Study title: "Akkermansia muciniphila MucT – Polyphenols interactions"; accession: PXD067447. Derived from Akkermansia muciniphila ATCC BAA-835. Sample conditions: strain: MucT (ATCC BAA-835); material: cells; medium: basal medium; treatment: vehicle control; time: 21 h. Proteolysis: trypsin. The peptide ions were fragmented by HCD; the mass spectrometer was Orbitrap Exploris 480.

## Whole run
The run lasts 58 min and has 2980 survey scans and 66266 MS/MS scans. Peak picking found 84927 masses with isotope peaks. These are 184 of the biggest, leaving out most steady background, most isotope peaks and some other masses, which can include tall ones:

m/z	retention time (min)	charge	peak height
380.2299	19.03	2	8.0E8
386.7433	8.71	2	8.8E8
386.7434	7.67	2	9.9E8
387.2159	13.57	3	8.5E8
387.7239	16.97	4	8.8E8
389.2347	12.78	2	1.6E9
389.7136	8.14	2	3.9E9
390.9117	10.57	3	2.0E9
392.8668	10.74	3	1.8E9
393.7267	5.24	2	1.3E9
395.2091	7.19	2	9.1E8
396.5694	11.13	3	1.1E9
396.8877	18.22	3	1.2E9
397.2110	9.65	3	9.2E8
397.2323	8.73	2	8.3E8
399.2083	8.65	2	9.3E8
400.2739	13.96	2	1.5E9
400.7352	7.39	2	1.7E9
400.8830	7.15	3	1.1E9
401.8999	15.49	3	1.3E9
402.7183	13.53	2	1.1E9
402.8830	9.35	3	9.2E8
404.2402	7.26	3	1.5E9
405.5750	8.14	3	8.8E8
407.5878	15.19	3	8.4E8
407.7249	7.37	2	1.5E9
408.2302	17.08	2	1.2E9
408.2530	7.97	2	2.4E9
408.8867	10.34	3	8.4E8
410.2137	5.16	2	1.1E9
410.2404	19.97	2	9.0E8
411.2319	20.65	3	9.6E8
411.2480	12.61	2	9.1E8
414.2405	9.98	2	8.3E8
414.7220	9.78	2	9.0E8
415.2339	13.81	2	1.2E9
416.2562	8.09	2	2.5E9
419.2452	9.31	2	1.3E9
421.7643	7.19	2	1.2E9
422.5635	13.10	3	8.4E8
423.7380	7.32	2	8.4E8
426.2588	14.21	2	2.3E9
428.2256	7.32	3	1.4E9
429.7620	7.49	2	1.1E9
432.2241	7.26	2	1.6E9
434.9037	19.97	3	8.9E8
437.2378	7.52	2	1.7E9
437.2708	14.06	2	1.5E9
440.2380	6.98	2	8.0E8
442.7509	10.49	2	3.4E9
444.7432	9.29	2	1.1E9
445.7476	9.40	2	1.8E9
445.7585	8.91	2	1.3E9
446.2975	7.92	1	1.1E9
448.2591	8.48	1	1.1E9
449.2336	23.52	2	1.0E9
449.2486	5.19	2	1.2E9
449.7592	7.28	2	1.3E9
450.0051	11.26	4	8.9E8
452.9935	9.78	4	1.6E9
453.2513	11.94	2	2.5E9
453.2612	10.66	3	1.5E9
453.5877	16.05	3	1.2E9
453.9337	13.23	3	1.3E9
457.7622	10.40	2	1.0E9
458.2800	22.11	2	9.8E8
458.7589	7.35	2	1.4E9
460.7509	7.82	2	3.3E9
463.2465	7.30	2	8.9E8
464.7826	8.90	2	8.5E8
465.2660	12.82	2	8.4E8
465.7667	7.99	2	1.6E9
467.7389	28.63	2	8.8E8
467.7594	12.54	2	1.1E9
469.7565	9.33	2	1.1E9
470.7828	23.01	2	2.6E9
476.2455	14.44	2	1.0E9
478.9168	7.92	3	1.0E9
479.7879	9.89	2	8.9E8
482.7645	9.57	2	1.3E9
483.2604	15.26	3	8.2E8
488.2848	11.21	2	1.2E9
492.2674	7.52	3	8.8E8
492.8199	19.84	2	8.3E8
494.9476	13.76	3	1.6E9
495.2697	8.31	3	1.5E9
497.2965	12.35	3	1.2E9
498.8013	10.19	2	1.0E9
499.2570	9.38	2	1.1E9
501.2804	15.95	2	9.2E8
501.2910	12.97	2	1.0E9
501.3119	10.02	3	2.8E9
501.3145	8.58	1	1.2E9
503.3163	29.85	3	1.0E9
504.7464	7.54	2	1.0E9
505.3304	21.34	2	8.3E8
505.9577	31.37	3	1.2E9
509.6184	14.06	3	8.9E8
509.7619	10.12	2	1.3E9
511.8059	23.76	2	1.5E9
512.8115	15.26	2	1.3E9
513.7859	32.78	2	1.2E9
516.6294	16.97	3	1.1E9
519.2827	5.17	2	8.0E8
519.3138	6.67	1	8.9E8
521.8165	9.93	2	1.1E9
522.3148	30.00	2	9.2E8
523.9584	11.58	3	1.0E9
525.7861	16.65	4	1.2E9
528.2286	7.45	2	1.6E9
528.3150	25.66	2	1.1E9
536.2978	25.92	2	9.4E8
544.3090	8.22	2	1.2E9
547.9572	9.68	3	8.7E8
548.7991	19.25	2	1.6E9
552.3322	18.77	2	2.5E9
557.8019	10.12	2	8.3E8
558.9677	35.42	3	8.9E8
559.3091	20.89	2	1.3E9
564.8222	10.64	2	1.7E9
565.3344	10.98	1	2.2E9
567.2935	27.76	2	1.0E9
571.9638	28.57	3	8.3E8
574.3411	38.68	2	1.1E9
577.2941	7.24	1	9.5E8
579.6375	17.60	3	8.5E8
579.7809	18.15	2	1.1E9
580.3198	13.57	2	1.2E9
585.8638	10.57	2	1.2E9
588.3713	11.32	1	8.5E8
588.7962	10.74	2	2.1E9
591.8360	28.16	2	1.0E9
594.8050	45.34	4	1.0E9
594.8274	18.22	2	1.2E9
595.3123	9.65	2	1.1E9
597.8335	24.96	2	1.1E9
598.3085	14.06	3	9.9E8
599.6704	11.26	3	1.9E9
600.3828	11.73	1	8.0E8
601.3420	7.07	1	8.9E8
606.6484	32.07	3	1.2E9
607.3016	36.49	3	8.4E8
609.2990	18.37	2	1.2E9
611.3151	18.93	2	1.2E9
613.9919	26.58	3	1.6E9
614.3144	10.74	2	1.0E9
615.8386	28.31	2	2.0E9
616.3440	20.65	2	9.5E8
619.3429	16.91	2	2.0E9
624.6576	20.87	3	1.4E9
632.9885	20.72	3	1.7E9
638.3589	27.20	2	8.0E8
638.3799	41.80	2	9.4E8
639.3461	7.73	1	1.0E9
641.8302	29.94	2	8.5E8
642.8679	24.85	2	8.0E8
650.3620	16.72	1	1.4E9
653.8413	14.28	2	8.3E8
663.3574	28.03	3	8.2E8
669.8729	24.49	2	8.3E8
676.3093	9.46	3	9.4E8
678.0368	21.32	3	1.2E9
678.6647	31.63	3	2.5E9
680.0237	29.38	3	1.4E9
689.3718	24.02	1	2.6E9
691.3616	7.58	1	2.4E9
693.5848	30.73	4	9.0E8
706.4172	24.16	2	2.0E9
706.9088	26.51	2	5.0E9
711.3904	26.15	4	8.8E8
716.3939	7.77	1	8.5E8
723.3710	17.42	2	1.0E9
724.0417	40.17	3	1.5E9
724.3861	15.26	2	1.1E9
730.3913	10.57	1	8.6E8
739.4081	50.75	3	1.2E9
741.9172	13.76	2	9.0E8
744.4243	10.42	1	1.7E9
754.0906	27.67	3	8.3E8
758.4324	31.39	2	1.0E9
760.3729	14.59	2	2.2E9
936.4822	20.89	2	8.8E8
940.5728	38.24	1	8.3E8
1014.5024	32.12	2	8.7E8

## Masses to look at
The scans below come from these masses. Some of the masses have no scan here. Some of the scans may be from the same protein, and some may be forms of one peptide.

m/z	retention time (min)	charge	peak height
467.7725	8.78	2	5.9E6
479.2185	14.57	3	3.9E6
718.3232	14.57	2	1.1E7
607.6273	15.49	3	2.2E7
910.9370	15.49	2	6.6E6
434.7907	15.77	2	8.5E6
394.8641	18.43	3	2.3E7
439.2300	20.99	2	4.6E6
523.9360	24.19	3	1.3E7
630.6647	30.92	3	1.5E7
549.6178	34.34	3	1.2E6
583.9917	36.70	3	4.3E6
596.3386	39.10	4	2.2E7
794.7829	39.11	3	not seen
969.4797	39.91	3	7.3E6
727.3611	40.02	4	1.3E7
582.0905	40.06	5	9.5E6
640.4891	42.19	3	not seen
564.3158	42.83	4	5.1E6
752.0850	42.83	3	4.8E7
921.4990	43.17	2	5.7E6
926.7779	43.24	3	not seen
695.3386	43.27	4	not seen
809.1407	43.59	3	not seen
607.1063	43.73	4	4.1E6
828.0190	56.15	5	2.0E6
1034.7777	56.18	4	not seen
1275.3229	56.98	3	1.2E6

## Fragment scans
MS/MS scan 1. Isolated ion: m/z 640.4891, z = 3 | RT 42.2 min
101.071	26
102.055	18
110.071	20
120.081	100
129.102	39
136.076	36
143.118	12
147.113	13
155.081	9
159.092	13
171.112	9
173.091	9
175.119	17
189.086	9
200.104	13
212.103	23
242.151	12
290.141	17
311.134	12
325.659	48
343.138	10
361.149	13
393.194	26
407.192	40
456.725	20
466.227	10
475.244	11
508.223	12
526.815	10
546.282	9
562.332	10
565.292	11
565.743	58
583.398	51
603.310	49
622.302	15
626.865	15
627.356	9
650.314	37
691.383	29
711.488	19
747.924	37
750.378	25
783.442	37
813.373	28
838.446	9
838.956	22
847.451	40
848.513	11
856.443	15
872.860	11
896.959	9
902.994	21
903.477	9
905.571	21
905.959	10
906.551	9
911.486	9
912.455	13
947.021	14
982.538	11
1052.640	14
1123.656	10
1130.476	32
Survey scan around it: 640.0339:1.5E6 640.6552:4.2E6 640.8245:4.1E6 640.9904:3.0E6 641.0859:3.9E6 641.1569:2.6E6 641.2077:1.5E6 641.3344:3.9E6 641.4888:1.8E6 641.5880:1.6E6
Shortlist: no peptide assigned

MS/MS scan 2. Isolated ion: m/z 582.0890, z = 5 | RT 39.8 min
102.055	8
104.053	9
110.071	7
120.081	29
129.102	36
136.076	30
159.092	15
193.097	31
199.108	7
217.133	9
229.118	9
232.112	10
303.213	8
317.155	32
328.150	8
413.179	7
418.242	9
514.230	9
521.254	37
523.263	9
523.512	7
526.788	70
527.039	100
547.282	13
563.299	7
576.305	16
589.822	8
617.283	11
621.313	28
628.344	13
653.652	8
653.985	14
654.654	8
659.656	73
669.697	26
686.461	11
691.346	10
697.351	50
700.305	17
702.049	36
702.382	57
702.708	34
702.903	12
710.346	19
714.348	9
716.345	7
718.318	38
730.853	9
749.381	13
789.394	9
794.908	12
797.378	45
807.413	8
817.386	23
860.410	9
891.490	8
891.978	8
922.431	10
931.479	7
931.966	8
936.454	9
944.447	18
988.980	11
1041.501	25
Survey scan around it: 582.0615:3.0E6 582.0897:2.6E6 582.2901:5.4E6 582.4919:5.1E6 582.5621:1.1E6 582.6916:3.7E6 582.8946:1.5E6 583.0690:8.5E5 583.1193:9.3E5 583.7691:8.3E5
Shortlist:
1. TPEWFGVIDSWKKQYPFSYEDRK: 0.99
Assignments: 102.06 E immonium, 120.08 F immonium, 129.10 y1-H2O, 136.08 Y immonium, 159.09 W immonium, 199.11 b2, 229.12 ID internal, 303.21 y2, 328.15 b3, 413.18 PEW internal, 418.24 y3, 514.23 b4, 521.25 y8²⁺, 547.28 y4, 621.31 y14³⁺, 659.66 y15³⁺, 697.35 y16³⁺, 700.31 b6-H2O, 710.35 y5, 716.35 PEWFGV internal, 718.32 b6, 749.38 y18³⁺, 789.39 a7, 794.91 y12²⁺, 797.38 y6, 817.39 b7, 944.45 y7, 988.98 y15²⁺, 1041.50 y8

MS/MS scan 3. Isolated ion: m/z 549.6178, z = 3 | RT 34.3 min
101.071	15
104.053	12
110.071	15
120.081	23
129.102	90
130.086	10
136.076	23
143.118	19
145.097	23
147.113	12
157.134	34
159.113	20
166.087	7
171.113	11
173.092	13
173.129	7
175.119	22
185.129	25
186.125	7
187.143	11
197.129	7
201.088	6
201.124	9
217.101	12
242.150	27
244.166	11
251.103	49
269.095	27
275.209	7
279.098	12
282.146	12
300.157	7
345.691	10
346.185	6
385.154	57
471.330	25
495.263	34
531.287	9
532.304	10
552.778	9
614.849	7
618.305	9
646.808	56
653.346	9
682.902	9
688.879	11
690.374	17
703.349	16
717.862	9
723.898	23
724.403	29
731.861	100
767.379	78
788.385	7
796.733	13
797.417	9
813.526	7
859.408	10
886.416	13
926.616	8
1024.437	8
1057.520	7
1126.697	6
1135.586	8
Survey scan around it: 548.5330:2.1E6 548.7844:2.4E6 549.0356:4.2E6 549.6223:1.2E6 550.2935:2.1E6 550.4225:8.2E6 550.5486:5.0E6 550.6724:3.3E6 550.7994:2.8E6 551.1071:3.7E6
Shortlist:
1. IAGLGMDLADMERVR: 0.99
Assignments: 104.05 M immonium, 157.13 a2, 175.12 y1, 185.13 b2, 242.15 b3, 300.16 DLA internal, 345.69 y5²⁺, 495.26 y8²⁺, 552.78 y9²⁺, 618.31 y10²⁺, 646.81 y11²⁺, 690.37 y5, 703.35 y12²⁺, 731.86 y13²⁺, 767.38 y14²⁺, 859.41 y7-NH3

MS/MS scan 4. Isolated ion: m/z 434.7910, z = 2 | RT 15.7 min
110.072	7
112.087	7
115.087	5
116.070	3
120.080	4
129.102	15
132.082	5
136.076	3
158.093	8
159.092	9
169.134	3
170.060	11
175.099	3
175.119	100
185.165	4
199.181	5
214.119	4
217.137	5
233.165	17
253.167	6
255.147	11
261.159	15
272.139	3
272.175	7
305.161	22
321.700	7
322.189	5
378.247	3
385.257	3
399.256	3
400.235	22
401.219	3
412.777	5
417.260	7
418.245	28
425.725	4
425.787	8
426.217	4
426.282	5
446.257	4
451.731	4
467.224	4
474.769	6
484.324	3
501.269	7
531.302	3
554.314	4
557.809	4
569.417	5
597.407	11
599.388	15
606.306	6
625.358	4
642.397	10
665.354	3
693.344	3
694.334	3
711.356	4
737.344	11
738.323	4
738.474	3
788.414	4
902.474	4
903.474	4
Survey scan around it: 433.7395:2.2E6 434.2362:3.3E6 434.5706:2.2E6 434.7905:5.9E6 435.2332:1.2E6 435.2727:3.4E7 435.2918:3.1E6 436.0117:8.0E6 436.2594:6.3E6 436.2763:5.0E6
Shortlist:
1. IRTILPR: 0.98
Assignments: 112.09 R-NH3 immonium, 158.09 y1-NH3, 175.12 y1, 253.17 b2-NH3, 255.15 y2-NH3, 272.18 y2, 378.25 y6²⁺, 385.26 y3, 425.79 prec-H2O²⁺, 426.28 prec-NH3²⁺, 484.32 b4, 569.42 a5, 597.41 b5, 599.39 y5

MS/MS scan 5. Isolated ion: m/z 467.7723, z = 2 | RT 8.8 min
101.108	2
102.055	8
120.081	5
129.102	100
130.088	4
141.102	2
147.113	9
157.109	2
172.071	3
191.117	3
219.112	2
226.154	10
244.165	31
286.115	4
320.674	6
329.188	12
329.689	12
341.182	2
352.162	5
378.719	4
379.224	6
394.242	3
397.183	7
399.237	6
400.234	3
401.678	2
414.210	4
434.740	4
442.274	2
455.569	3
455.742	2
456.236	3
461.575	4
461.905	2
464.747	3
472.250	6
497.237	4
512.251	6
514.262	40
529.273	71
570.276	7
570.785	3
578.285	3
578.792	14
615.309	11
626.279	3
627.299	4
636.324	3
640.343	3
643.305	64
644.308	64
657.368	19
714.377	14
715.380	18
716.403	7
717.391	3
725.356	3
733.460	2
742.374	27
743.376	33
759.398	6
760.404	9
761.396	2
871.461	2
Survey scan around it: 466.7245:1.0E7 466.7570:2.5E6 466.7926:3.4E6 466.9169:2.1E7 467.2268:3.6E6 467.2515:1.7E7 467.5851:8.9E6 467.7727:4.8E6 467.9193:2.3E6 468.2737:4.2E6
Shortlist:
1. FAAKEAVAK: 0.30
Assignments: 101.11 K immonium, 102.06 E immonium, 120.08 F immonium, 129.10 y1-H2O, 130.09 y1-NH3, 147.11 y1, 191.12 a2, 219.11 b2, 394.24 y8²⁺, 400.23 b4-H2O, 529.27 b5-H2O, 717.39 b7
Likely co-fragmented peptide: RLEDEVKGGGNPK, 3+, precursor 466.92. Ions: 244.17 y2, 399.24 b3, 472.25 y5, 514.26 b4, 643.31 b5, 657.37 y7, 742.37 b6

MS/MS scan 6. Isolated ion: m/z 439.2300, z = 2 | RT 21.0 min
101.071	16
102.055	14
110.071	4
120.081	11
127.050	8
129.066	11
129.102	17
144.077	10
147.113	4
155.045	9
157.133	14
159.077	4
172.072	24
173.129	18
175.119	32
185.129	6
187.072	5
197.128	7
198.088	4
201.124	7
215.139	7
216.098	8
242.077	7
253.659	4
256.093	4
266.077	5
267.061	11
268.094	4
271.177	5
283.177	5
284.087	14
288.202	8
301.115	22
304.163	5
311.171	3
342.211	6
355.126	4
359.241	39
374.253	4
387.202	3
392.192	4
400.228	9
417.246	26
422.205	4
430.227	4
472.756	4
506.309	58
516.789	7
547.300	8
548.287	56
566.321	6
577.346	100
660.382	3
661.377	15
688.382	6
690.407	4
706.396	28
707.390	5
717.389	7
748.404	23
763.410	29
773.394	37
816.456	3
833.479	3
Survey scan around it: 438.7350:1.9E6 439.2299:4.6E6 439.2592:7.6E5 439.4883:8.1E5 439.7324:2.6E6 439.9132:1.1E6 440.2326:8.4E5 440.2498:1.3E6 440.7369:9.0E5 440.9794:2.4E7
Shortlist:
1. NGEAFALR: 0.99
Assignments: 102.06 E immonium, 120.08 F immonium, 144.08 a2, 155.05 b2-NH3, 157.13 AL-CO internal, 159.08 GE-CO internal, 172.07 b2, 175.12 y1, 185.13 AL internal, 187.07 GE internal, 253.66 y4²⁺, 271.18 y2-NH3, 284.09 b3-NH3, 288.20 y2, 301.12 b3, 342.21 y3-NH3, 355.13 b4-NH3, 359.24 y3, 430.23 prec-H2O²⁺, 506.31 y4, 577.35 y5, 688.38 y6-H2O, 706.40 y6, 763.41 y7

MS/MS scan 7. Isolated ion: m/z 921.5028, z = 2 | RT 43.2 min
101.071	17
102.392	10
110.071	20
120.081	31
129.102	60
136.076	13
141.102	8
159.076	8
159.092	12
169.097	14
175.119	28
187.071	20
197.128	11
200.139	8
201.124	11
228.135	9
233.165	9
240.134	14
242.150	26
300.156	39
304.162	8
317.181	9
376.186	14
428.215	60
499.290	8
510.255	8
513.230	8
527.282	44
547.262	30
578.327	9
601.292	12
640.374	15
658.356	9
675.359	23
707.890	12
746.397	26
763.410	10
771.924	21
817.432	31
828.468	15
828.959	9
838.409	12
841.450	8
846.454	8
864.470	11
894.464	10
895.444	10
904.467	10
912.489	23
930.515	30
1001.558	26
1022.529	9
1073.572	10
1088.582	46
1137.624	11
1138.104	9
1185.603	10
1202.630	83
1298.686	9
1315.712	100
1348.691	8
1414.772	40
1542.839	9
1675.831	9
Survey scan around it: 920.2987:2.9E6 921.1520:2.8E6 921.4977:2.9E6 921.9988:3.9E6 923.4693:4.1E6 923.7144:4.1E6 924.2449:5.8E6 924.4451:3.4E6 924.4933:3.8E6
Shortlist:
1. DALQVLNSALAAKGWER: 0.99
Assignments: 101.07 Q immonium, 159.08 a2, 159.09 W immonium, 175.12 y1, 187.07 b2, 200.14 AK internal, 228.14 QV internal, 242.15 LQ internal, 300.16 b3, 304.16 y2, 428.22 b4, 499.29 a5, 510.26 b5-NH3, 527.28 b5, 547.26 y4, 640.37 b6, 658.36 y12²⁺, 675.36 y5, 707.89 y13²⁺, 746.40 y6, 763.41 y14-NH3²⁺, 771.92 y14²⁺, 817.43 y7, 828.47 y15²⁺, 841.45 b8, 894.46 b9-H2O, 895.44 b9-NH3, 912.49 b9, 930.52 y8, 1001.56 y9, 1088.58 y10, 1185.60 y11-NH3, 1202.63 y11, 1298.69 y12-NH3, 1315.71 y12, 1414.77 y13, 1542.84 y14

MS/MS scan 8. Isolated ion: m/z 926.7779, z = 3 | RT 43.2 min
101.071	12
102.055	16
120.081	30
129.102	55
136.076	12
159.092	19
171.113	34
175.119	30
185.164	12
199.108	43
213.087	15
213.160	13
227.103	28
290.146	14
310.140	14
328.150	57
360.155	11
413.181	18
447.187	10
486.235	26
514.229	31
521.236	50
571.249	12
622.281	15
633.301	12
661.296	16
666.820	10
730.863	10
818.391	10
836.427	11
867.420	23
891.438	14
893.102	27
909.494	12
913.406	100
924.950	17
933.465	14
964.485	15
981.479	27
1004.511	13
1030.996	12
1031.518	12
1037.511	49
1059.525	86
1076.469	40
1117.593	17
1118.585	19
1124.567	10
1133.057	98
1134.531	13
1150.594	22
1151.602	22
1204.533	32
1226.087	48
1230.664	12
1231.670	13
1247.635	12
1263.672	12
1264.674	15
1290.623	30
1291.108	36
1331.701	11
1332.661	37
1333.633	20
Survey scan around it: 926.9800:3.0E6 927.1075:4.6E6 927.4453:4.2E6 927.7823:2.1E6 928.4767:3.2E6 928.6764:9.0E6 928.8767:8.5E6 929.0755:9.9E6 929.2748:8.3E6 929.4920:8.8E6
Compared with scan 2, the neutral mass is about 128.10 Da lighter. Recurring here: that scan's b2, b3 and b4. Shifted by that mass, divided by the ion's charge: that scan's y2 to 175.12 (y1 here), y3 to 290.15 (y2 here), y8 to 913.41 (y7 here), y12²⁺ to 730.86 (y11²⁺ here).
Shortlist:
1. TPEWFGVIDSWKKQYPFSYEDR: 0.99
Assignments: 101.07 Q immonium, 102.06 E immonium, 120.08 F immonium, 136.08 Y immonium, 159.09 W immonium, 171.11 a2, 175.12 y1, 185.16 VI-CO internal, 199.11 b2, 213.16 VI internal, 227.10 PE internal, 290.15 y2, 310.14 b3-H2O, 328.15 b3, 413.18 PEW internal, 486.24 a4, 514.23 b4, 633.30 a5, 661.30 b5, 666.82 y10²⁺, 730.86 y11²⁺, 867.42 y13²⁺, 893.10 y21³⁺, 913.41 y7, 933.47 b15²⁺, 981.48 y15²⁺, 1031.00 y16²⁺, 1059.53 y17²⁺, 1076.47 y8, 1133.06 y18²⁺, 1204.53 y9, 1226.09 y19²⁺, 1290.62 y20²⁺

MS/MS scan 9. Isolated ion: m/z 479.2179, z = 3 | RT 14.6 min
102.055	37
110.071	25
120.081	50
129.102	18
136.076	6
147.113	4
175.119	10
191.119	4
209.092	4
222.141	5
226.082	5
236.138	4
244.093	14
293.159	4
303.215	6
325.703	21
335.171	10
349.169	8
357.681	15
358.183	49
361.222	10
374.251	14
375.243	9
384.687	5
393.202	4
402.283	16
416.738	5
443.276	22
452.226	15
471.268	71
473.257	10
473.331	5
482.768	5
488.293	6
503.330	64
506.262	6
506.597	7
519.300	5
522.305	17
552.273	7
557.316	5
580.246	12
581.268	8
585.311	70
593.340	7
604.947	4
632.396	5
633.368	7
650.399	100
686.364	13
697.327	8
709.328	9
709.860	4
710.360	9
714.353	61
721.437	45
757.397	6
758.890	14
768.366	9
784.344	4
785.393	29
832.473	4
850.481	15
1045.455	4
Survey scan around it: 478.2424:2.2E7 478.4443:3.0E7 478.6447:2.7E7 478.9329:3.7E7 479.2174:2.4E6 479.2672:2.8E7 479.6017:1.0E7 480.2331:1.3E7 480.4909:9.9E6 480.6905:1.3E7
Shortlist:
1. HEQGGAFGAEGYGR: 0.90
Assignments: 102.06 E immonium, 110.07 H immonium, 120.08 F immonium, 136.08 Y immonium, 175.12 y1, 452.23 y4, 580.25 b6, 581.27 y5, 709.33 y7, 784.34 b8
Likely co-fragmented peptide: RGSGINEAFTVRK, 3+, precursor 478.93. Ions: 147.11 y1, 303.22 y2, 358.18 b4, 402.28 y3, 471.27 b5, 503.33 y4, 585.31 b6, 650.40 y5, 714.35 b7, 721.44 y6, 785.39 b8, 850.48 y7

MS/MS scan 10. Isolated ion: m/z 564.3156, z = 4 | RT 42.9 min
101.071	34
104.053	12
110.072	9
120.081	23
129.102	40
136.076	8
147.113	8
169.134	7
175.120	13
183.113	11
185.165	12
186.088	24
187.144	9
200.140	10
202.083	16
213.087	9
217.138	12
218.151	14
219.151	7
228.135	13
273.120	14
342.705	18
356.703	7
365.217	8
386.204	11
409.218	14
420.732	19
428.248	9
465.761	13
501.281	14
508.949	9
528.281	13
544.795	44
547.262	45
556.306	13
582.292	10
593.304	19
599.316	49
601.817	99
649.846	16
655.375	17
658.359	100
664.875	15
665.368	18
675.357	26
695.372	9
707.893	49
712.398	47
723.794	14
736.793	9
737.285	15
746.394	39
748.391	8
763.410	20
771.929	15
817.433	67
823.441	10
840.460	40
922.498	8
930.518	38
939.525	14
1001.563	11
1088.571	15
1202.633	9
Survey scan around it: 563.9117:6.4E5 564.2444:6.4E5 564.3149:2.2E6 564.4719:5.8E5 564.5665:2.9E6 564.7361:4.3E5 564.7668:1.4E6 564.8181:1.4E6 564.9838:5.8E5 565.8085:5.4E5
Compared with scan 7, this peptide measures about 412.24 Da heavier. Shared peaks include that scan's y5, y6, y7, y8, y11, y12²⁺, y13²⁺ and y14²⁺. Moved by the same mass: scan 7's b2 to 599.32 (b6 here), b3 to 712.40 (b7 here), b4 to 840.46 (b8 here), b5 to 939.53 (b9 here).
Shortlist:
1. ANVKDALQVLNSALAAKGWER: 0.99
Assignments: 101.07 Q immonium, 175.12 y1, 186.09 b2, 200.14 AK internal, 202.08 NS internal, 228.14 QV internal, 273.12 NSA internal, 356.70 b7²⁺, 386.20 LNSA internal, 409.22 y7²⁺, 420.73 b8²⁺, 428.25 KDAL internal, 465.76 y8²⁺, 501.28 y9²⁺, 528.28 b5, 544.80 y10²⁺, 547.26 y4, 582.29 b6-NH3, 593.30 y11-NH3²⁺, 599.32 b6, 601.82 y11²⁺, 649.85 y12-NH3²⁺, 658.36 y12²⁺, 675.36 y5, 695.37 b7-NH3, 707.89 y13²⁺, 712.40 b7, 746.39 y6, 763.41 y14-NH3²⁺, 771.93 y14²⁺, 817.43 y7, 840.46 b8, 922.50 b9-NH3, 930.52 y8, 939.53 b9, 1202.63 y11

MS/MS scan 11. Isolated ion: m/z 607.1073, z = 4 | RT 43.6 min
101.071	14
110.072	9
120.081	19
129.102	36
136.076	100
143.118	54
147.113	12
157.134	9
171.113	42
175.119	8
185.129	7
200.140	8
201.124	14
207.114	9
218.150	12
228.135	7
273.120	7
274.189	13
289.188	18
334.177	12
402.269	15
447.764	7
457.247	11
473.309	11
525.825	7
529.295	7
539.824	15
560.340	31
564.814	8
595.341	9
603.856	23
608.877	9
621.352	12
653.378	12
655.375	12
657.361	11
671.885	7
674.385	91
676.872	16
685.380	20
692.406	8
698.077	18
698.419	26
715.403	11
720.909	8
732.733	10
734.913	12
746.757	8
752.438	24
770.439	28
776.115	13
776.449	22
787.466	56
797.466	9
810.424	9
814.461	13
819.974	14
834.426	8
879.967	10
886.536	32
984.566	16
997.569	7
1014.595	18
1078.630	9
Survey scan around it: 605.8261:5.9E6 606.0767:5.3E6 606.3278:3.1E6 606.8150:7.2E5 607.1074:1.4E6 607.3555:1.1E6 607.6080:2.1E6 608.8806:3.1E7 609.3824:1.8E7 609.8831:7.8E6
Shortlist:
1. VAYPIRANVKDALQVLNSALAAK: 0.99
Assignments: 101.07 Q immonium, 129.10 y1-H2O, 136.08 Y immonium, 143.12 a2, 147.11 y1, 157.13 AL-CO internal, 171.11 b2, 185.13 AL internal, 200.14 y2-H2O, 201.12 y2-NH3, 218.15 y2, 228.14 QV internal, 273.12 NSA internal, 289.19 y3, 334.18 b3, 402.27 y4, 473.31 y5, 560.34 y6, 657.36 y7-NH3, 674.39 y7, 698.08 y20³⁺, 752.44 y21³⁺, 770.44 b14²⁺, 776.12 y22³⁺, 776.45 y22³⁺+i, 787.47 y8, 819.97 b15²⁺, 886.54 y9, 984.57 b9, 997.57 y10-NH3, 1014.60 y10

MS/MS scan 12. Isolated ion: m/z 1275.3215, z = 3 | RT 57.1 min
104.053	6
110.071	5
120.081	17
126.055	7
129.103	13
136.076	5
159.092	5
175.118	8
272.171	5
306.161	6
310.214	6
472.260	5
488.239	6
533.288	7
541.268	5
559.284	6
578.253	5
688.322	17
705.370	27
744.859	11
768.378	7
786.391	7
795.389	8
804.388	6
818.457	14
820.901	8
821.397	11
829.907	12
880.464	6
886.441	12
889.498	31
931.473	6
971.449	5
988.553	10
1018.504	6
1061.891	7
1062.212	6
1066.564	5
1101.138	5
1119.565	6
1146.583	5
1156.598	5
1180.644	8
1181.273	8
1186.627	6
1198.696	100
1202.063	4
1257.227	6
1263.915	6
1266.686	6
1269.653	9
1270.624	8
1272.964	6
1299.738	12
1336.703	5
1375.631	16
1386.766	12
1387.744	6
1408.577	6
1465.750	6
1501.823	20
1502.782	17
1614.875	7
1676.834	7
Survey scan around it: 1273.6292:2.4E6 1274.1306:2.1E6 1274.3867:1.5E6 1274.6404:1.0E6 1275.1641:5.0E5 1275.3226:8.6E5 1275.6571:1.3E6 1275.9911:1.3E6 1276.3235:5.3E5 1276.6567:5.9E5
Shortlist:
1. VGVCISTSGPGATNMITSIADAYLDSTPLVAITAQVMR: 0.90
Assignments: 104.05 M immonium, 129.10 a2, 136.08 Y immonium, 175.12 y1, 306.16 y2, 310.21 PLV internal, 472.26 b5, 533.29 y4, 559.28 b6, 705.37 y6, 786.39 b9-H2O, 804.39 b9, 818.46 y7, 880.46 y16-H2O²⁺, 889.50 y8, 988.55 y9, 1198.70 y11, 1269.65 prec-NH3³⁺, 1299.74 y12, 1375.63 b15, 1386.77 y13, 1501.82 y14, 1614.88 y15, 1676.83 y33²⁺

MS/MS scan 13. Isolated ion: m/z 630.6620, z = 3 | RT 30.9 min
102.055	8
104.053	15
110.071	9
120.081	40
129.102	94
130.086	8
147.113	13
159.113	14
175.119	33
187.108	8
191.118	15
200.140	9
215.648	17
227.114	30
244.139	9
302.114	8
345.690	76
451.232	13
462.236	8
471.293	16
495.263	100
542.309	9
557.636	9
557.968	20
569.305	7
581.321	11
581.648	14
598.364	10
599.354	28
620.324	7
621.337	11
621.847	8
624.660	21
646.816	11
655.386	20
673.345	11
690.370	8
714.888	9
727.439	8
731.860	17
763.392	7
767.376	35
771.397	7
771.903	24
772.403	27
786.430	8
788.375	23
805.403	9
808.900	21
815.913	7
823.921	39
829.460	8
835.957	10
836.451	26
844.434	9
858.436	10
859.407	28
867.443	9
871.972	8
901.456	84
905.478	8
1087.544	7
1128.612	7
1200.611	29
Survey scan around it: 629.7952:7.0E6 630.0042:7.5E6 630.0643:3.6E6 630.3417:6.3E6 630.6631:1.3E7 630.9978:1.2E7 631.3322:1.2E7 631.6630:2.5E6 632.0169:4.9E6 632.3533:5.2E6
Against scan 3, this peptide measures about 243.13 Da heavier. Shared peaks include scan 3's y1, y5, y5²⁺, y8²⁺, y11²⁺, y13²⁺ and y14²⁺.
Shortlist:
1. SRIAGLGMDLADMERVR: 0.99
Assignments: 102.06 E immonium, 104.05 M immonium, 175.12 y1, 215.65 y3²⁺, 227.11 b2-NH3, 244.14 b2, 345.69 y5²⁺, 451.23 b9²⁺, 495.26 y8²⁺, 542.31 y4-NH3, 598.36 b6, 624.66 prec-H2O³⁺, 646.82 y11²⁺, 655.39 b7, 673.35 y5-NH3, 690.37 y5, 731.86 y13²⁺, 767.38 y14²⁺, 786.43 b8, 788.38 y6-NH3, 805.40 y6, 808.90 b15²⁺, 823.92 y15²⁺, 858.44 b16²⁺, 859.41 y7-NH3, 901.46 b9, 1200.61 b12

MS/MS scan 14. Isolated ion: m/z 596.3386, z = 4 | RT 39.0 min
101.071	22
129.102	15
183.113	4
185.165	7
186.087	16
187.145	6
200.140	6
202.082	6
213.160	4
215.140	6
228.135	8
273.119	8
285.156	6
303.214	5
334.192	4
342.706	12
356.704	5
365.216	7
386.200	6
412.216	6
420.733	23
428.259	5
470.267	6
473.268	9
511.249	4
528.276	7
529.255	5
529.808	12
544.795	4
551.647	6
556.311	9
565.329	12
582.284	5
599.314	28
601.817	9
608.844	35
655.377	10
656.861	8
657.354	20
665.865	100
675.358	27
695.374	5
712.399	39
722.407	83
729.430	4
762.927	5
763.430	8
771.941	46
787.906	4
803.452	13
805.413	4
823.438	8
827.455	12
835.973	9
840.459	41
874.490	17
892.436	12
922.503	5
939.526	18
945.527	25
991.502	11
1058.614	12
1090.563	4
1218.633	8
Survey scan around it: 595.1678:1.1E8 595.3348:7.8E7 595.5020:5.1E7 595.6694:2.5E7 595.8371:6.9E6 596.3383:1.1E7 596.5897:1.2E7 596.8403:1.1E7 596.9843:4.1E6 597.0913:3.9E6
Relative to scan 10, the neutral mass is about 128.09 Da heavier. The peaks in common include scan 10's b2, b5, b6, b7, b7²⁺, b8, b8²⁺ and b9. Moved by the same mass: scan 10's y1 to 303.21 (y2 here), y4 to 675.36 (y5 here), y5 to 803.45 (y6 here), y6 to 874.49 (y7 here), y7 to 945.53 (y8 here).
Shortlist:
1. ANVKDALQVLNSALAAKGWERK: 0.99
Assignments: 101.07 Q immonium, 129.10 y1-H2O, 185.17 VL-CO internal, 186.09 b2, 200.14 AK internal, 202.08 NS internal, 213.16 VL internal, 228.14 QV internal, 273.12 NSA internal, 285.16 b3, 303.21 y2, 356.70 b7²⁺, 412.22 b8-NH3²⁺, 420.73 b8²⁺, 470.27 b9²⁺, 473.27 y8²⁺, 511.25 b5-NH3, 528.28 b5, 529.81 y9²⁺, 565.33 y10²⁺, 582.28 b6-NH3, 599.31 b6, 608.84 y11²⁺, 656.86 y12-H2O²⁺, 665.87 y12²⁺, 675.36 y5, 695.37 b7-NH3, 712.40 b7, 722.41 y13²⁺, 763.43 y14-NH3²⁺, 771.94 y14²⁺, 803.45 y6, 823.44 b8-NH3, 827.46 y15-NH3²⁺, 835.97 y15²⁺, 840.46 b8, 874.49 y7, 922.50 b9-NH3, 939.53 b9, 945.53 y8, 1058.61 y9
Likely co-fragmented peptide: LTADGIGAVVSYIHMGGK, 3+, precursor 596.98. Ions: 215.14 b2, 529.26 y5, 892.44 y8, 991.50 y9, 1218.63 y12

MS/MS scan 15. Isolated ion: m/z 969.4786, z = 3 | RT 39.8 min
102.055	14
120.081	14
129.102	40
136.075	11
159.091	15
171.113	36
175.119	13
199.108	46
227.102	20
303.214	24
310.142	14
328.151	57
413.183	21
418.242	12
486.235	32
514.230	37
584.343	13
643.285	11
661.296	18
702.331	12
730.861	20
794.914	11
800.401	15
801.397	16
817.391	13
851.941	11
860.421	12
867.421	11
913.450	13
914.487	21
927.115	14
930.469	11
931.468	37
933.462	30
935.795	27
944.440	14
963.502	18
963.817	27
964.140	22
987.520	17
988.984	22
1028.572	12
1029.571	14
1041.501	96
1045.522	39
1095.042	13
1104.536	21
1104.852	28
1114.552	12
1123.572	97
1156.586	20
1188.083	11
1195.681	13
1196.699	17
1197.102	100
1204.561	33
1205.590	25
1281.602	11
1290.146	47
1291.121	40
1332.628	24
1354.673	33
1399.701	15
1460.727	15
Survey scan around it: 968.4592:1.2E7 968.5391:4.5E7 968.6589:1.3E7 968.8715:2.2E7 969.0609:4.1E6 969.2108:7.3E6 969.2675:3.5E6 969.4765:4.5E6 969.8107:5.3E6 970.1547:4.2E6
The same neutral mass as scan 2, at another charge and at about the same time. The peaks in common include that scan's b4, b7, y2, y3, y7, y8, y12²⁺ and y15²⁺.
Shortlist:
1. TPEWFGVIDSWKKQYPFSYEDRK: 0.99
Assignments: 102.06 E immonium, 120.08 F immonium, 129.10 y1-H2O, 136.08 Y immonium, 159.09 W immonium, 171.11 a2, 199.11 b2, 227.10 PE internal, 303.21 y2, 310.14 b3-H2O, 328.15 b3, 413.18 PEW internal, 418.24 y3, 486.24 a4, 514.23 b4, 643.29 b5-H2O, 661.30 b5, 730.86 y11²⁺, 794.91 y12²⁺, 817.39 b7, 851.94 b14²⁺, 930.47 b8, 931.47 y14²⁺, 933.46 b15²⁺, 935.80 y22³⁺, 944.44 y7, 963.82 prec-NH3³⁺, 988.98 y15²⁺, 1041.50 y8, 1045.52 y16²⁺, 1095.04 y17²⁺, 1114.55 y18-H2O²⁺, 1123.57 y18²⁺, 1188.08 y19-H2O²⁺, 1197.10 y19²⁺, 1204.56 y9, 1281.60 y20-NH3²⁺, 1290.15 y20²⁺, 1332.63 y10, 1354.67 y21²⁺, 1460.73 y11

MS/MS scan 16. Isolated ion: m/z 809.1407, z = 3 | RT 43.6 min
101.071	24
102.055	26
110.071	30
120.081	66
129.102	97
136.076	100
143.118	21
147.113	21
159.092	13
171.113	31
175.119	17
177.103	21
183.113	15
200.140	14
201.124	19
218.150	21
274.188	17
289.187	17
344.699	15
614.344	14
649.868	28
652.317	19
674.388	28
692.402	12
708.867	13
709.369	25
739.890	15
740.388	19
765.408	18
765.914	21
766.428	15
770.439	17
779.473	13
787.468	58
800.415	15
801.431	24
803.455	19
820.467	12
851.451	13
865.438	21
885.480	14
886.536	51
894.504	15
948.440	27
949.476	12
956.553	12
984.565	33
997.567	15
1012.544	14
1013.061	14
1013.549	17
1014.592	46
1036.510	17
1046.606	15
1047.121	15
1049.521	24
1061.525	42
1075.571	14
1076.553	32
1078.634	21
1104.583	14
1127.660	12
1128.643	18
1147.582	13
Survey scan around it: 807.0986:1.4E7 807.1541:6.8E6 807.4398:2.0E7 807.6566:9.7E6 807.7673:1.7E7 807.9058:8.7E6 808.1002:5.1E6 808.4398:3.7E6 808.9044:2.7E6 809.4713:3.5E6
The same neutral mass as scan 11, in a different charge state and at about the same time. The peaks in common include scan 11's b14²⁺, y1, y2, y3, y7, y8, y9 and y10.
Shortlist:
1. VAYPIRANVKDALQVLNSALAAK: 0.99
Assignments: 101.07 Q immonium, 129.10 y1-H2O, 136.08 Y immonium, 143.12 a2, 147.11 y1, 171.11 b2, 200.14 y2-H2O, 201.12 y2-NH3, 218.15 y2, 289.19 y3, 614.34 b11²⁺, 649.87 b12²⁺, 674.39 y7, 770.44 b14²⁺, 787.47 y8, 803.46 prec-NH3³⁺, 885.48 b8, 886.54 y9, 984.57 b9, 997.57 y10-NH3, 1014.59 y10, 1046.61 y20²⁺, 1127.66 y11

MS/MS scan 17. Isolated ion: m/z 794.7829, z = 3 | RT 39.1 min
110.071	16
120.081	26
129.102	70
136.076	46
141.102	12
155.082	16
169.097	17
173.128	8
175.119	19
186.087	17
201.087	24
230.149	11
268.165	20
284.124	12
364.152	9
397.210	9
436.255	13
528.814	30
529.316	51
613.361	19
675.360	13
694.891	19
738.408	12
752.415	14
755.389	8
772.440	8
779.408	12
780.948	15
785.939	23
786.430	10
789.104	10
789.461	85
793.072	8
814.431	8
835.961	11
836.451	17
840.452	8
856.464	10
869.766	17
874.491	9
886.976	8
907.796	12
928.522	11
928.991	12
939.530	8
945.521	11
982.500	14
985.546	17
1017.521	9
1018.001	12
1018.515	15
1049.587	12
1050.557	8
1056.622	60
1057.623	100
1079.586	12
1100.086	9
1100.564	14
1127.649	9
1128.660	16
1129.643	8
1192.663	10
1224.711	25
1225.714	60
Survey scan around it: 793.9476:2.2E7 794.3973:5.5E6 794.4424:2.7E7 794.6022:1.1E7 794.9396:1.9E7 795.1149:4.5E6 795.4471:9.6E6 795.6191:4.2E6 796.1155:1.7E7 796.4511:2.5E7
The same neutral mass as scan 14, in a different charge state and at about the same time. Shared peaks include that scan's b2, b8, b9, y5, y7, y8 and y15²⁺.
Shortlist:
1. ANVKDALQVLNSALAAKGWERK: 0.90
Assignments: 129.10 y1-H2O, 186.09 b2, 675.36 y5, 786.43 y6-NH3, 789.10 prec-NH3³⁺, 835.96 y15²⁺, 840.45 b8, 856.46 y7-H2O, 874.49 y7, 939.53 b9, 945.52 y8, 985.55 y18²⁺, 1049.59 y19²⁺, 1129.64 y10
Likely co-fragmented peptide: EAYPAPGIPVIFSAR, 2+, precursor 794.44. Ions: 175.12 y1, 201.09 b2, 364.15 b3, 789.46 y7, 1056.62 y10, 1127.65 y11, 1224.71 y12

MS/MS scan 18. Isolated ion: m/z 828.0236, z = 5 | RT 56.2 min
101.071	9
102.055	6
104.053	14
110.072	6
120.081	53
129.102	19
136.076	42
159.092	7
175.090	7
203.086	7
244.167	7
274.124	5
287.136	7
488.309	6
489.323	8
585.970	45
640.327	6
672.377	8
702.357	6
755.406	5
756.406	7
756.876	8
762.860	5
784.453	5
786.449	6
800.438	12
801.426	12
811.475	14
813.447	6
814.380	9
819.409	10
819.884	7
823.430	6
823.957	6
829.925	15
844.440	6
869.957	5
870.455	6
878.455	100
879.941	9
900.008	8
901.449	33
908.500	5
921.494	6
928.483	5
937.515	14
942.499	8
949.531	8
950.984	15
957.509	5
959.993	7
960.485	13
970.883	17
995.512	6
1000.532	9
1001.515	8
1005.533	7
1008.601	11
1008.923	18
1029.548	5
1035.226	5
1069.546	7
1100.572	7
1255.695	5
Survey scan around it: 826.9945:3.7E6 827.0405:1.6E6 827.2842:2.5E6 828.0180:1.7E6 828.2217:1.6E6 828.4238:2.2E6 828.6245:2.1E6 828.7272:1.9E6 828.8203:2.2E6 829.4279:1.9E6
Shortlist:
1. MTGAEVLVECLVREGVDVVFAYPGGASMPIHQALSHQPK: 0.90
Assignments: 101.07 Q immonium, 102.06 E immonium, 104.05 M immonium, 110.07 H immonium, 120.08 F immonium, 129.10 y1-H2O, 136.08 Y immonium, 244.17 y2, 585.97 y17³⁺, 640.33 y18³⁺, 702.36 b7, 756.88 b14-H2O²⁺, 801.43 b8, 829.93 y16²⁺, 869.96 y17-NH3²⁺, 870.46 y17-NH3²⁺+i, 878.46 y17²⁺, 901.45 b17²⁺, 908.50 y8, 950.98 b18²⁺, 959.99 y18²⁺, 995.51 y19²⁺, 1000.53 b19²⁺, 1035.23 y29³⁺, 1069.55 y30³⁺, 1100.57 b21-H2O²⁺, 1255.70 y11

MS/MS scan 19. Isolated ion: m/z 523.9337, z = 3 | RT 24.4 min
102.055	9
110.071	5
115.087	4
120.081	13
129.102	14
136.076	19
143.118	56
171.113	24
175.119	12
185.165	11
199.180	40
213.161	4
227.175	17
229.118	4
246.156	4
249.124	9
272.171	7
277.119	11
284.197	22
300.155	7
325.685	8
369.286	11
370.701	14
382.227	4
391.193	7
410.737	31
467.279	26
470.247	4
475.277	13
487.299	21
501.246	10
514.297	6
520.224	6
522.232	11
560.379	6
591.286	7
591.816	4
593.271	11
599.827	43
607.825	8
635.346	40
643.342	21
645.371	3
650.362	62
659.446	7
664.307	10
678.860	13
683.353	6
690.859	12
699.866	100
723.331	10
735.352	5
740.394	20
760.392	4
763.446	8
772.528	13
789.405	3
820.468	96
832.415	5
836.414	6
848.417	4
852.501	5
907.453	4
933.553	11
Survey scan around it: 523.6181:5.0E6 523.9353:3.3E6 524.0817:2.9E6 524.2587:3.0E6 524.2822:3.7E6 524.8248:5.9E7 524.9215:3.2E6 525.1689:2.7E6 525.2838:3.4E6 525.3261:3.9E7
Shortlist:
1. HSYLVTEPEELPR: 0.90
Assignments: 102.06 E immonium, 110.07 H immonium, 136.08 Y immonium, 175.12 y1, 272.17 y2, 370.70 y6²⁺, 501.25 b4, 514.30 y4, 591.82 y10²⁺, 593.27 b10²⁺, 643.34 y5, 683.35 b6-H2O, 740.39 y6

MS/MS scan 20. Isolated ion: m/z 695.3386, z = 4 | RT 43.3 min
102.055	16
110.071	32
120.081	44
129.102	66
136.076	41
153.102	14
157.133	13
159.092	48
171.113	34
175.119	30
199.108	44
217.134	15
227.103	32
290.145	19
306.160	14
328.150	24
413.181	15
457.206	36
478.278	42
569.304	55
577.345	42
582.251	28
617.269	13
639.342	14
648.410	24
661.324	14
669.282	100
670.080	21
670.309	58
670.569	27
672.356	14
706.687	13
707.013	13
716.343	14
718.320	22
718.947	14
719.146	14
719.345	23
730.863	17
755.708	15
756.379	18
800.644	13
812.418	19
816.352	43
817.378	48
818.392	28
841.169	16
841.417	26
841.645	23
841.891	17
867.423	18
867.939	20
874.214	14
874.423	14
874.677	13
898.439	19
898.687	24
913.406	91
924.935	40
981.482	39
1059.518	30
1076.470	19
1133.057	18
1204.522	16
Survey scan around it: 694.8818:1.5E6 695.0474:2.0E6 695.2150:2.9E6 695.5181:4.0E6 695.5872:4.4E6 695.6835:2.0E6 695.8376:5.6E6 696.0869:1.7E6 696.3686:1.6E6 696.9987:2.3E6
Same neutral mass as scan 8, at another charge and at about the same time. Shared peaks include that scan's y7, y8, y9, y11²⁺, y13²⁺, y15²⁺, y17²⁺ and y18²⁺.
Shortlist:
1. TPEWFGVIDSWKKQYPFSYEDR: 0.99
Assignments: 102.06 E immonium, 120.08 F immonium, 136.08 Y immonium, 159.09 W immonium, 171.11 a2, 175.12 y1, 199.11 b2, 227.10 PE internal, 290.15 y2, 328.15 b3, 413.18 PEW internal, 457.21 y7²⁺, 582.25 y4, 617.27 PEWFG internal, 669.28 y5, 706.69 y17³⁺, 716.34 PEWFGV internal, 718.32 b6, 730.86 y11²⁺, 755.71 y18³⁺, 816.35 y6, 817.38 b7, 867.42 y13²⁺, 913.41 y7, 924.94 y14²⁺, 981.48 y15²⁺, 1059.52 y17²⁺, 1076.47 y8, 1133.06 y18²⁺, 1204.52 y9

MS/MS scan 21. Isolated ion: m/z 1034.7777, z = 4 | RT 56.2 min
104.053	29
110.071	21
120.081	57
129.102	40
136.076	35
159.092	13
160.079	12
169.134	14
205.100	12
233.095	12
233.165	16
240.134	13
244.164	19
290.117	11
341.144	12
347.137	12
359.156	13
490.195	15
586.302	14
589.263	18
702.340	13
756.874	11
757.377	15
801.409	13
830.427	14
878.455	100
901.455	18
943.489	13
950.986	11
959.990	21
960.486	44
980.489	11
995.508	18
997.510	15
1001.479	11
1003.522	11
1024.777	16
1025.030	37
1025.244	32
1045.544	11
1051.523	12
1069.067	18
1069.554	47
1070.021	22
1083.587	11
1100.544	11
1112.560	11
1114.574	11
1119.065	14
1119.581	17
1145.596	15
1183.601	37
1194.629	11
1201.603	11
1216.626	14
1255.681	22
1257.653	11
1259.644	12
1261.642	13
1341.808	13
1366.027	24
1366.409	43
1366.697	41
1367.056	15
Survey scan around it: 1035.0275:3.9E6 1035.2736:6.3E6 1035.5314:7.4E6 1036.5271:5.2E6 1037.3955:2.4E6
The same neutral mass as scan 18, at another charge and at about the same time. The peaks in common include that scan's b17²⁺, b18²⁺, y2, y11, y17²⁺, y18²⁺, y19²⁺ and y30³⁺.
Shortlist:
1. MTGAEVLVECLVREGVDVVFAYPGGASMPIHQALSHQPK: 0.90
Assignments: 104.05 M immonium, 110.07 H immonium, 120.08 F immonium, 129.10 y1-H2O, 136.08 Y immonium, 205.10 a2, 233.10 b2, 244.16 y2, 290.12 b3, 347.14 GASM internal, 359.16 TGAE internal, 490.20 b5, 589.26 b6, 702.34 b7, 756.87 b14-H2O²⁺, 757.38 b14-NH3²⁺, 801.41 b8, 878.46 y17²⁺, 901.46 b17²⁺, 950.99 b18²⁺, 959.99 y18²⁺, 960.49 y18²⁺+i, 995.51 y19²⁺, 997.51 y28³⁺, 1045.54 y9, 1069.55 y30³⁺, 1100.54 b21-H2O²⁺, 1112.56 y31³⁺, 1145.60 y32³⁺, 1216.63 y23-H2O²⁺, 1255.68 y11, 1259.64 b24-NH3²⁺, 1366.70 b27-H2O²⁺

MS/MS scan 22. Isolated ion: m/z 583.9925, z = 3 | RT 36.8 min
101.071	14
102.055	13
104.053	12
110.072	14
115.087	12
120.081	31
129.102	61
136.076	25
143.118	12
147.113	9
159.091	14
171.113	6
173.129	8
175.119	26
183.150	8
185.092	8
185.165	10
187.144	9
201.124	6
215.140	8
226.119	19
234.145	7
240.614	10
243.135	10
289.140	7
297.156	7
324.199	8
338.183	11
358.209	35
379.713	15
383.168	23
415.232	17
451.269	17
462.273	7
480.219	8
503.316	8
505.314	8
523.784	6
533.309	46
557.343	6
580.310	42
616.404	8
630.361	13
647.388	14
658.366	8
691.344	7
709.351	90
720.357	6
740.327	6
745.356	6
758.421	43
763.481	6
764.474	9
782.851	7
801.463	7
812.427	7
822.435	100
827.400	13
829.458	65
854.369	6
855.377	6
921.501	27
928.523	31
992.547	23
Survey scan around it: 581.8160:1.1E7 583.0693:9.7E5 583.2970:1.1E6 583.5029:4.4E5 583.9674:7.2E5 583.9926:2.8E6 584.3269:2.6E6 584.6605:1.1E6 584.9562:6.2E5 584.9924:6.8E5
Shortlist:
1. KGYIAPQAVIEELYR: 0.99
Assignments: 101.07 Q immonium, 102.06 E immonium, 136.08 Y immonium, 143.12 AV-CO internal, 171.11 AV internal, 175.12 y1, 215.14 IE-CO internal, 226.12 PQ internal, 243.14 IE internal, 297.16 APQ internal, 338.18 y2, 379.71 b7²⁺, 415.23 b8²⁺, 451.27 y3, 462.27 b4, 505.31 a5, 533.31 b5, 580.31 y4, 630.36 b6, 691.34 y5-H2O, 709.35 y5, 758.42 b7, 801.46 a8, 812.43 b8-NH3, 822.44 y6, 829.46 b8, 921.50 y7, 928.52 b9, 992.55 y8

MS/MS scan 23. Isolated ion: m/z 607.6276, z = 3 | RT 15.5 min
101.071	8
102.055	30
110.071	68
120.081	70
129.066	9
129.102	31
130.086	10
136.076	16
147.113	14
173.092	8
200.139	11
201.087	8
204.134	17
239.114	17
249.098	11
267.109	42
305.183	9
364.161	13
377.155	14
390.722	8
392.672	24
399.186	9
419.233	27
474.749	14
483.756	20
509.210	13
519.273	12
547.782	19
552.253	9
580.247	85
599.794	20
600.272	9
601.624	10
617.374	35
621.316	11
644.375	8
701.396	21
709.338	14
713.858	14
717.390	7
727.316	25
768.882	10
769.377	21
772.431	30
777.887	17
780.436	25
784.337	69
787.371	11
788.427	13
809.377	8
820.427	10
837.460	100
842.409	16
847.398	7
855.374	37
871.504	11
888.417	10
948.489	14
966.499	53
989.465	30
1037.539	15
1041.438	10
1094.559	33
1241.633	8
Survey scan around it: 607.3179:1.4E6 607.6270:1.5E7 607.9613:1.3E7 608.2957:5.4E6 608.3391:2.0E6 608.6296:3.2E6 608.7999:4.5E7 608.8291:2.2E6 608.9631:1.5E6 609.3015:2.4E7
Against scan 9, this peptide measures about 385.23 Da heavier. Shared peaks include scan 9's b6 and b8. Shifted by that mass: that scan's y4 to 837.46 (y8 here), y5 to 966.50 (y9 here), y7 to 1094.56 (y11 here).
Shortlist:
1. HEQGGAFGAEGYGRVTGK: 0.99
Assignments: 101.07 Q immonium, 102.06 E immonium, 110.07 H immonium, 120.08 F immonium, 129.07 GA internal, 129.10 y1-H2O, 130.09 y1-NH3, 136.08 Y immonium, 147.11 y1, 173.09 AE-CO internal, 201.09 AE internal, 204.13 y2, 239.11 a2, 249.10 b2-H2O, 267.11 b2, 305.18 y3, 364.16 b7²⁺, 377.16 b3-H2O, 390.72 y7²⁺, 392.67 b8²⁺, 419.23 y8²⁺, 474.75 y9-H2O²⁺, 483.76 y9²⁺, 509.21 b5, 519.27 y10²⁺, 547.78 y11²⁺, 552.25 a6, 580.25 b6, 601.62 prec-H2O³⁺, 617.37 y6, 621.32 y12²⁺, 713.86 y15²⁺, 727.32 b7, 768.88 y16-H2O²⁺, 769.38 y16-NH3²⁺, 777.89 y16²⁺, 780.44 y7, 784.34 b8, 809.38 b16²⁺, 820.43 y8-NH3, 837.46 y8, 842.41 y17²⁺, 855.37 b9, 948.49 y9-H2O, 966.50 y9, 1037.54 y10, 1041.44 b11, 1094.56 y11, 1241.63 y12

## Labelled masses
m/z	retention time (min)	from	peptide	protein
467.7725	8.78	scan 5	FAAKEAVAK (only a guess)	acpS, if the peptide is right
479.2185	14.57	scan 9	HEQGGAFGAEGYGR	Acetolactate synthase (B2UM25)
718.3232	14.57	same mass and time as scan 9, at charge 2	HEQGGAFGAEGYGR	Acetolactate synthase (B2UM25)
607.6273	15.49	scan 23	HEQGGAFGAEGYGRVTGK	Acetolactate synthase (B2UM25)
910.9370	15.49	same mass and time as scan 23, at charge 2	HEQGGAFGAEGYGRVTGK	Acetolactate synthase (B2UM25)
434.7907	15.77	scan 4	IRTILPR	Acetolactate synthase (B2UM25)
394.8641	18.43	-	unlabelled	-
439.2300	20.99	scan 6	NGEAFALR	acpS
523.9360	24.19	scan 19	HSYLVTEPEELPR	Acetolactate synthase (B2UM25)
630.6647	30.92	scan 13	SRIAGLGMDLADMERVR	acpS
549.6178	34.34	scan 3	IAGLGMDLADMERVR	acpS
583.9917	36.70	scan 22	KGYIAPQAVIEELYR	Acetolactate synthase (B2UM25)
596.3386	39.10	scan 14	ANVKDALQVLNSALAAKGWERK	Acetolactate synthase (B2UM25)
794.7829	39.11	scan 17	ANVKDALQVLNSALAAKGWERK	Acetolactate synthase (B2UM25)
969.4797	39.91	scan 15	TPEWFGVIDSWKKQYPFSYEDRK	Acetolactate synthase (B2UM25)
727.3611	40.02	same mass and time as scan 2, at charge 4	TPEWFGVIDSWKKQYPFSYEDRK	Acetolactate synthase (B2UM25)
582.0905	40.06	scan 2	TPEWFGVIDSWKKQYPFSYEDRK	Acetolactate synthase (B2UM25)
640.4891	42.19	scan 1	unlabelled	-
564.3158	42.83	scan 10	ANVKDALQVLNSALAAKGWER	Acetolactate synthase (B2UM25)
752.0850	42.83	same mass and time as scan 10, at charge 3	ANVKDALQVLNSALAAKGWER	Acetolactate synthase (B2UM25)
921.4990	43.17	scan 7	DALQVLNSALAAKGWER	Acetolactate synthase (B2UM25)
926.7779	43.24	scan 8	TPEWFGVIDSWKKQYPFSYEDR	Acetolactate synthase (B2UM25)
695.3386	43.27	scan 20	TPEWFGVIDSWKKQYPFSYEDR	Acetolactate synthase (B2UM25)
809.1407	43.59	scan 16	VAYPIRANVKDALQVLNSALAAK	Acetolactate synthase (B2UM25)
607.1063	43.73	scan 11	VAYPIRANVKDALQVLNSALAAK	Acetolactate synthase (B2UM25)
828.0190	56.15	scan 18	MTGAEVLVECLVREGVDVVFAYPGGASMPIHQALSHQPK	Acetolactate synthase (B2UM25)
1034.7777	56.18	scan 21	MTGAEVLVECLVREGVDVVFAYPGGASMPIHQALSHQPK	Acetolactate synthase (B2UM25)
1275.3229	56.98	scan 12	VGVCISTSGPGATNMITSIADAYLDSTPLVAITAQVMR	Acetolactate synthase (B2UM25)

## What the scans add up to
- Scans 2, 4, 7, 8, 9, 10, 11, 12, 14, 15, 16, 17, 18, 19, 20, 21, 22 and 23: 13 peptides of Acetolactate synthase (Amuc_1650, B2UM25). These scans cover residues 16-117, 140-152, 326-353 and 360-396 of its 617 residues.
- Scans 3, 6 and 13: 3 peptides of Holo-[acyl-carrier-protein] synthase (acpS, B2URE8). These scans cover residues 2-18 and 24-31 of its 128 residues. Scan 5 may belong here too.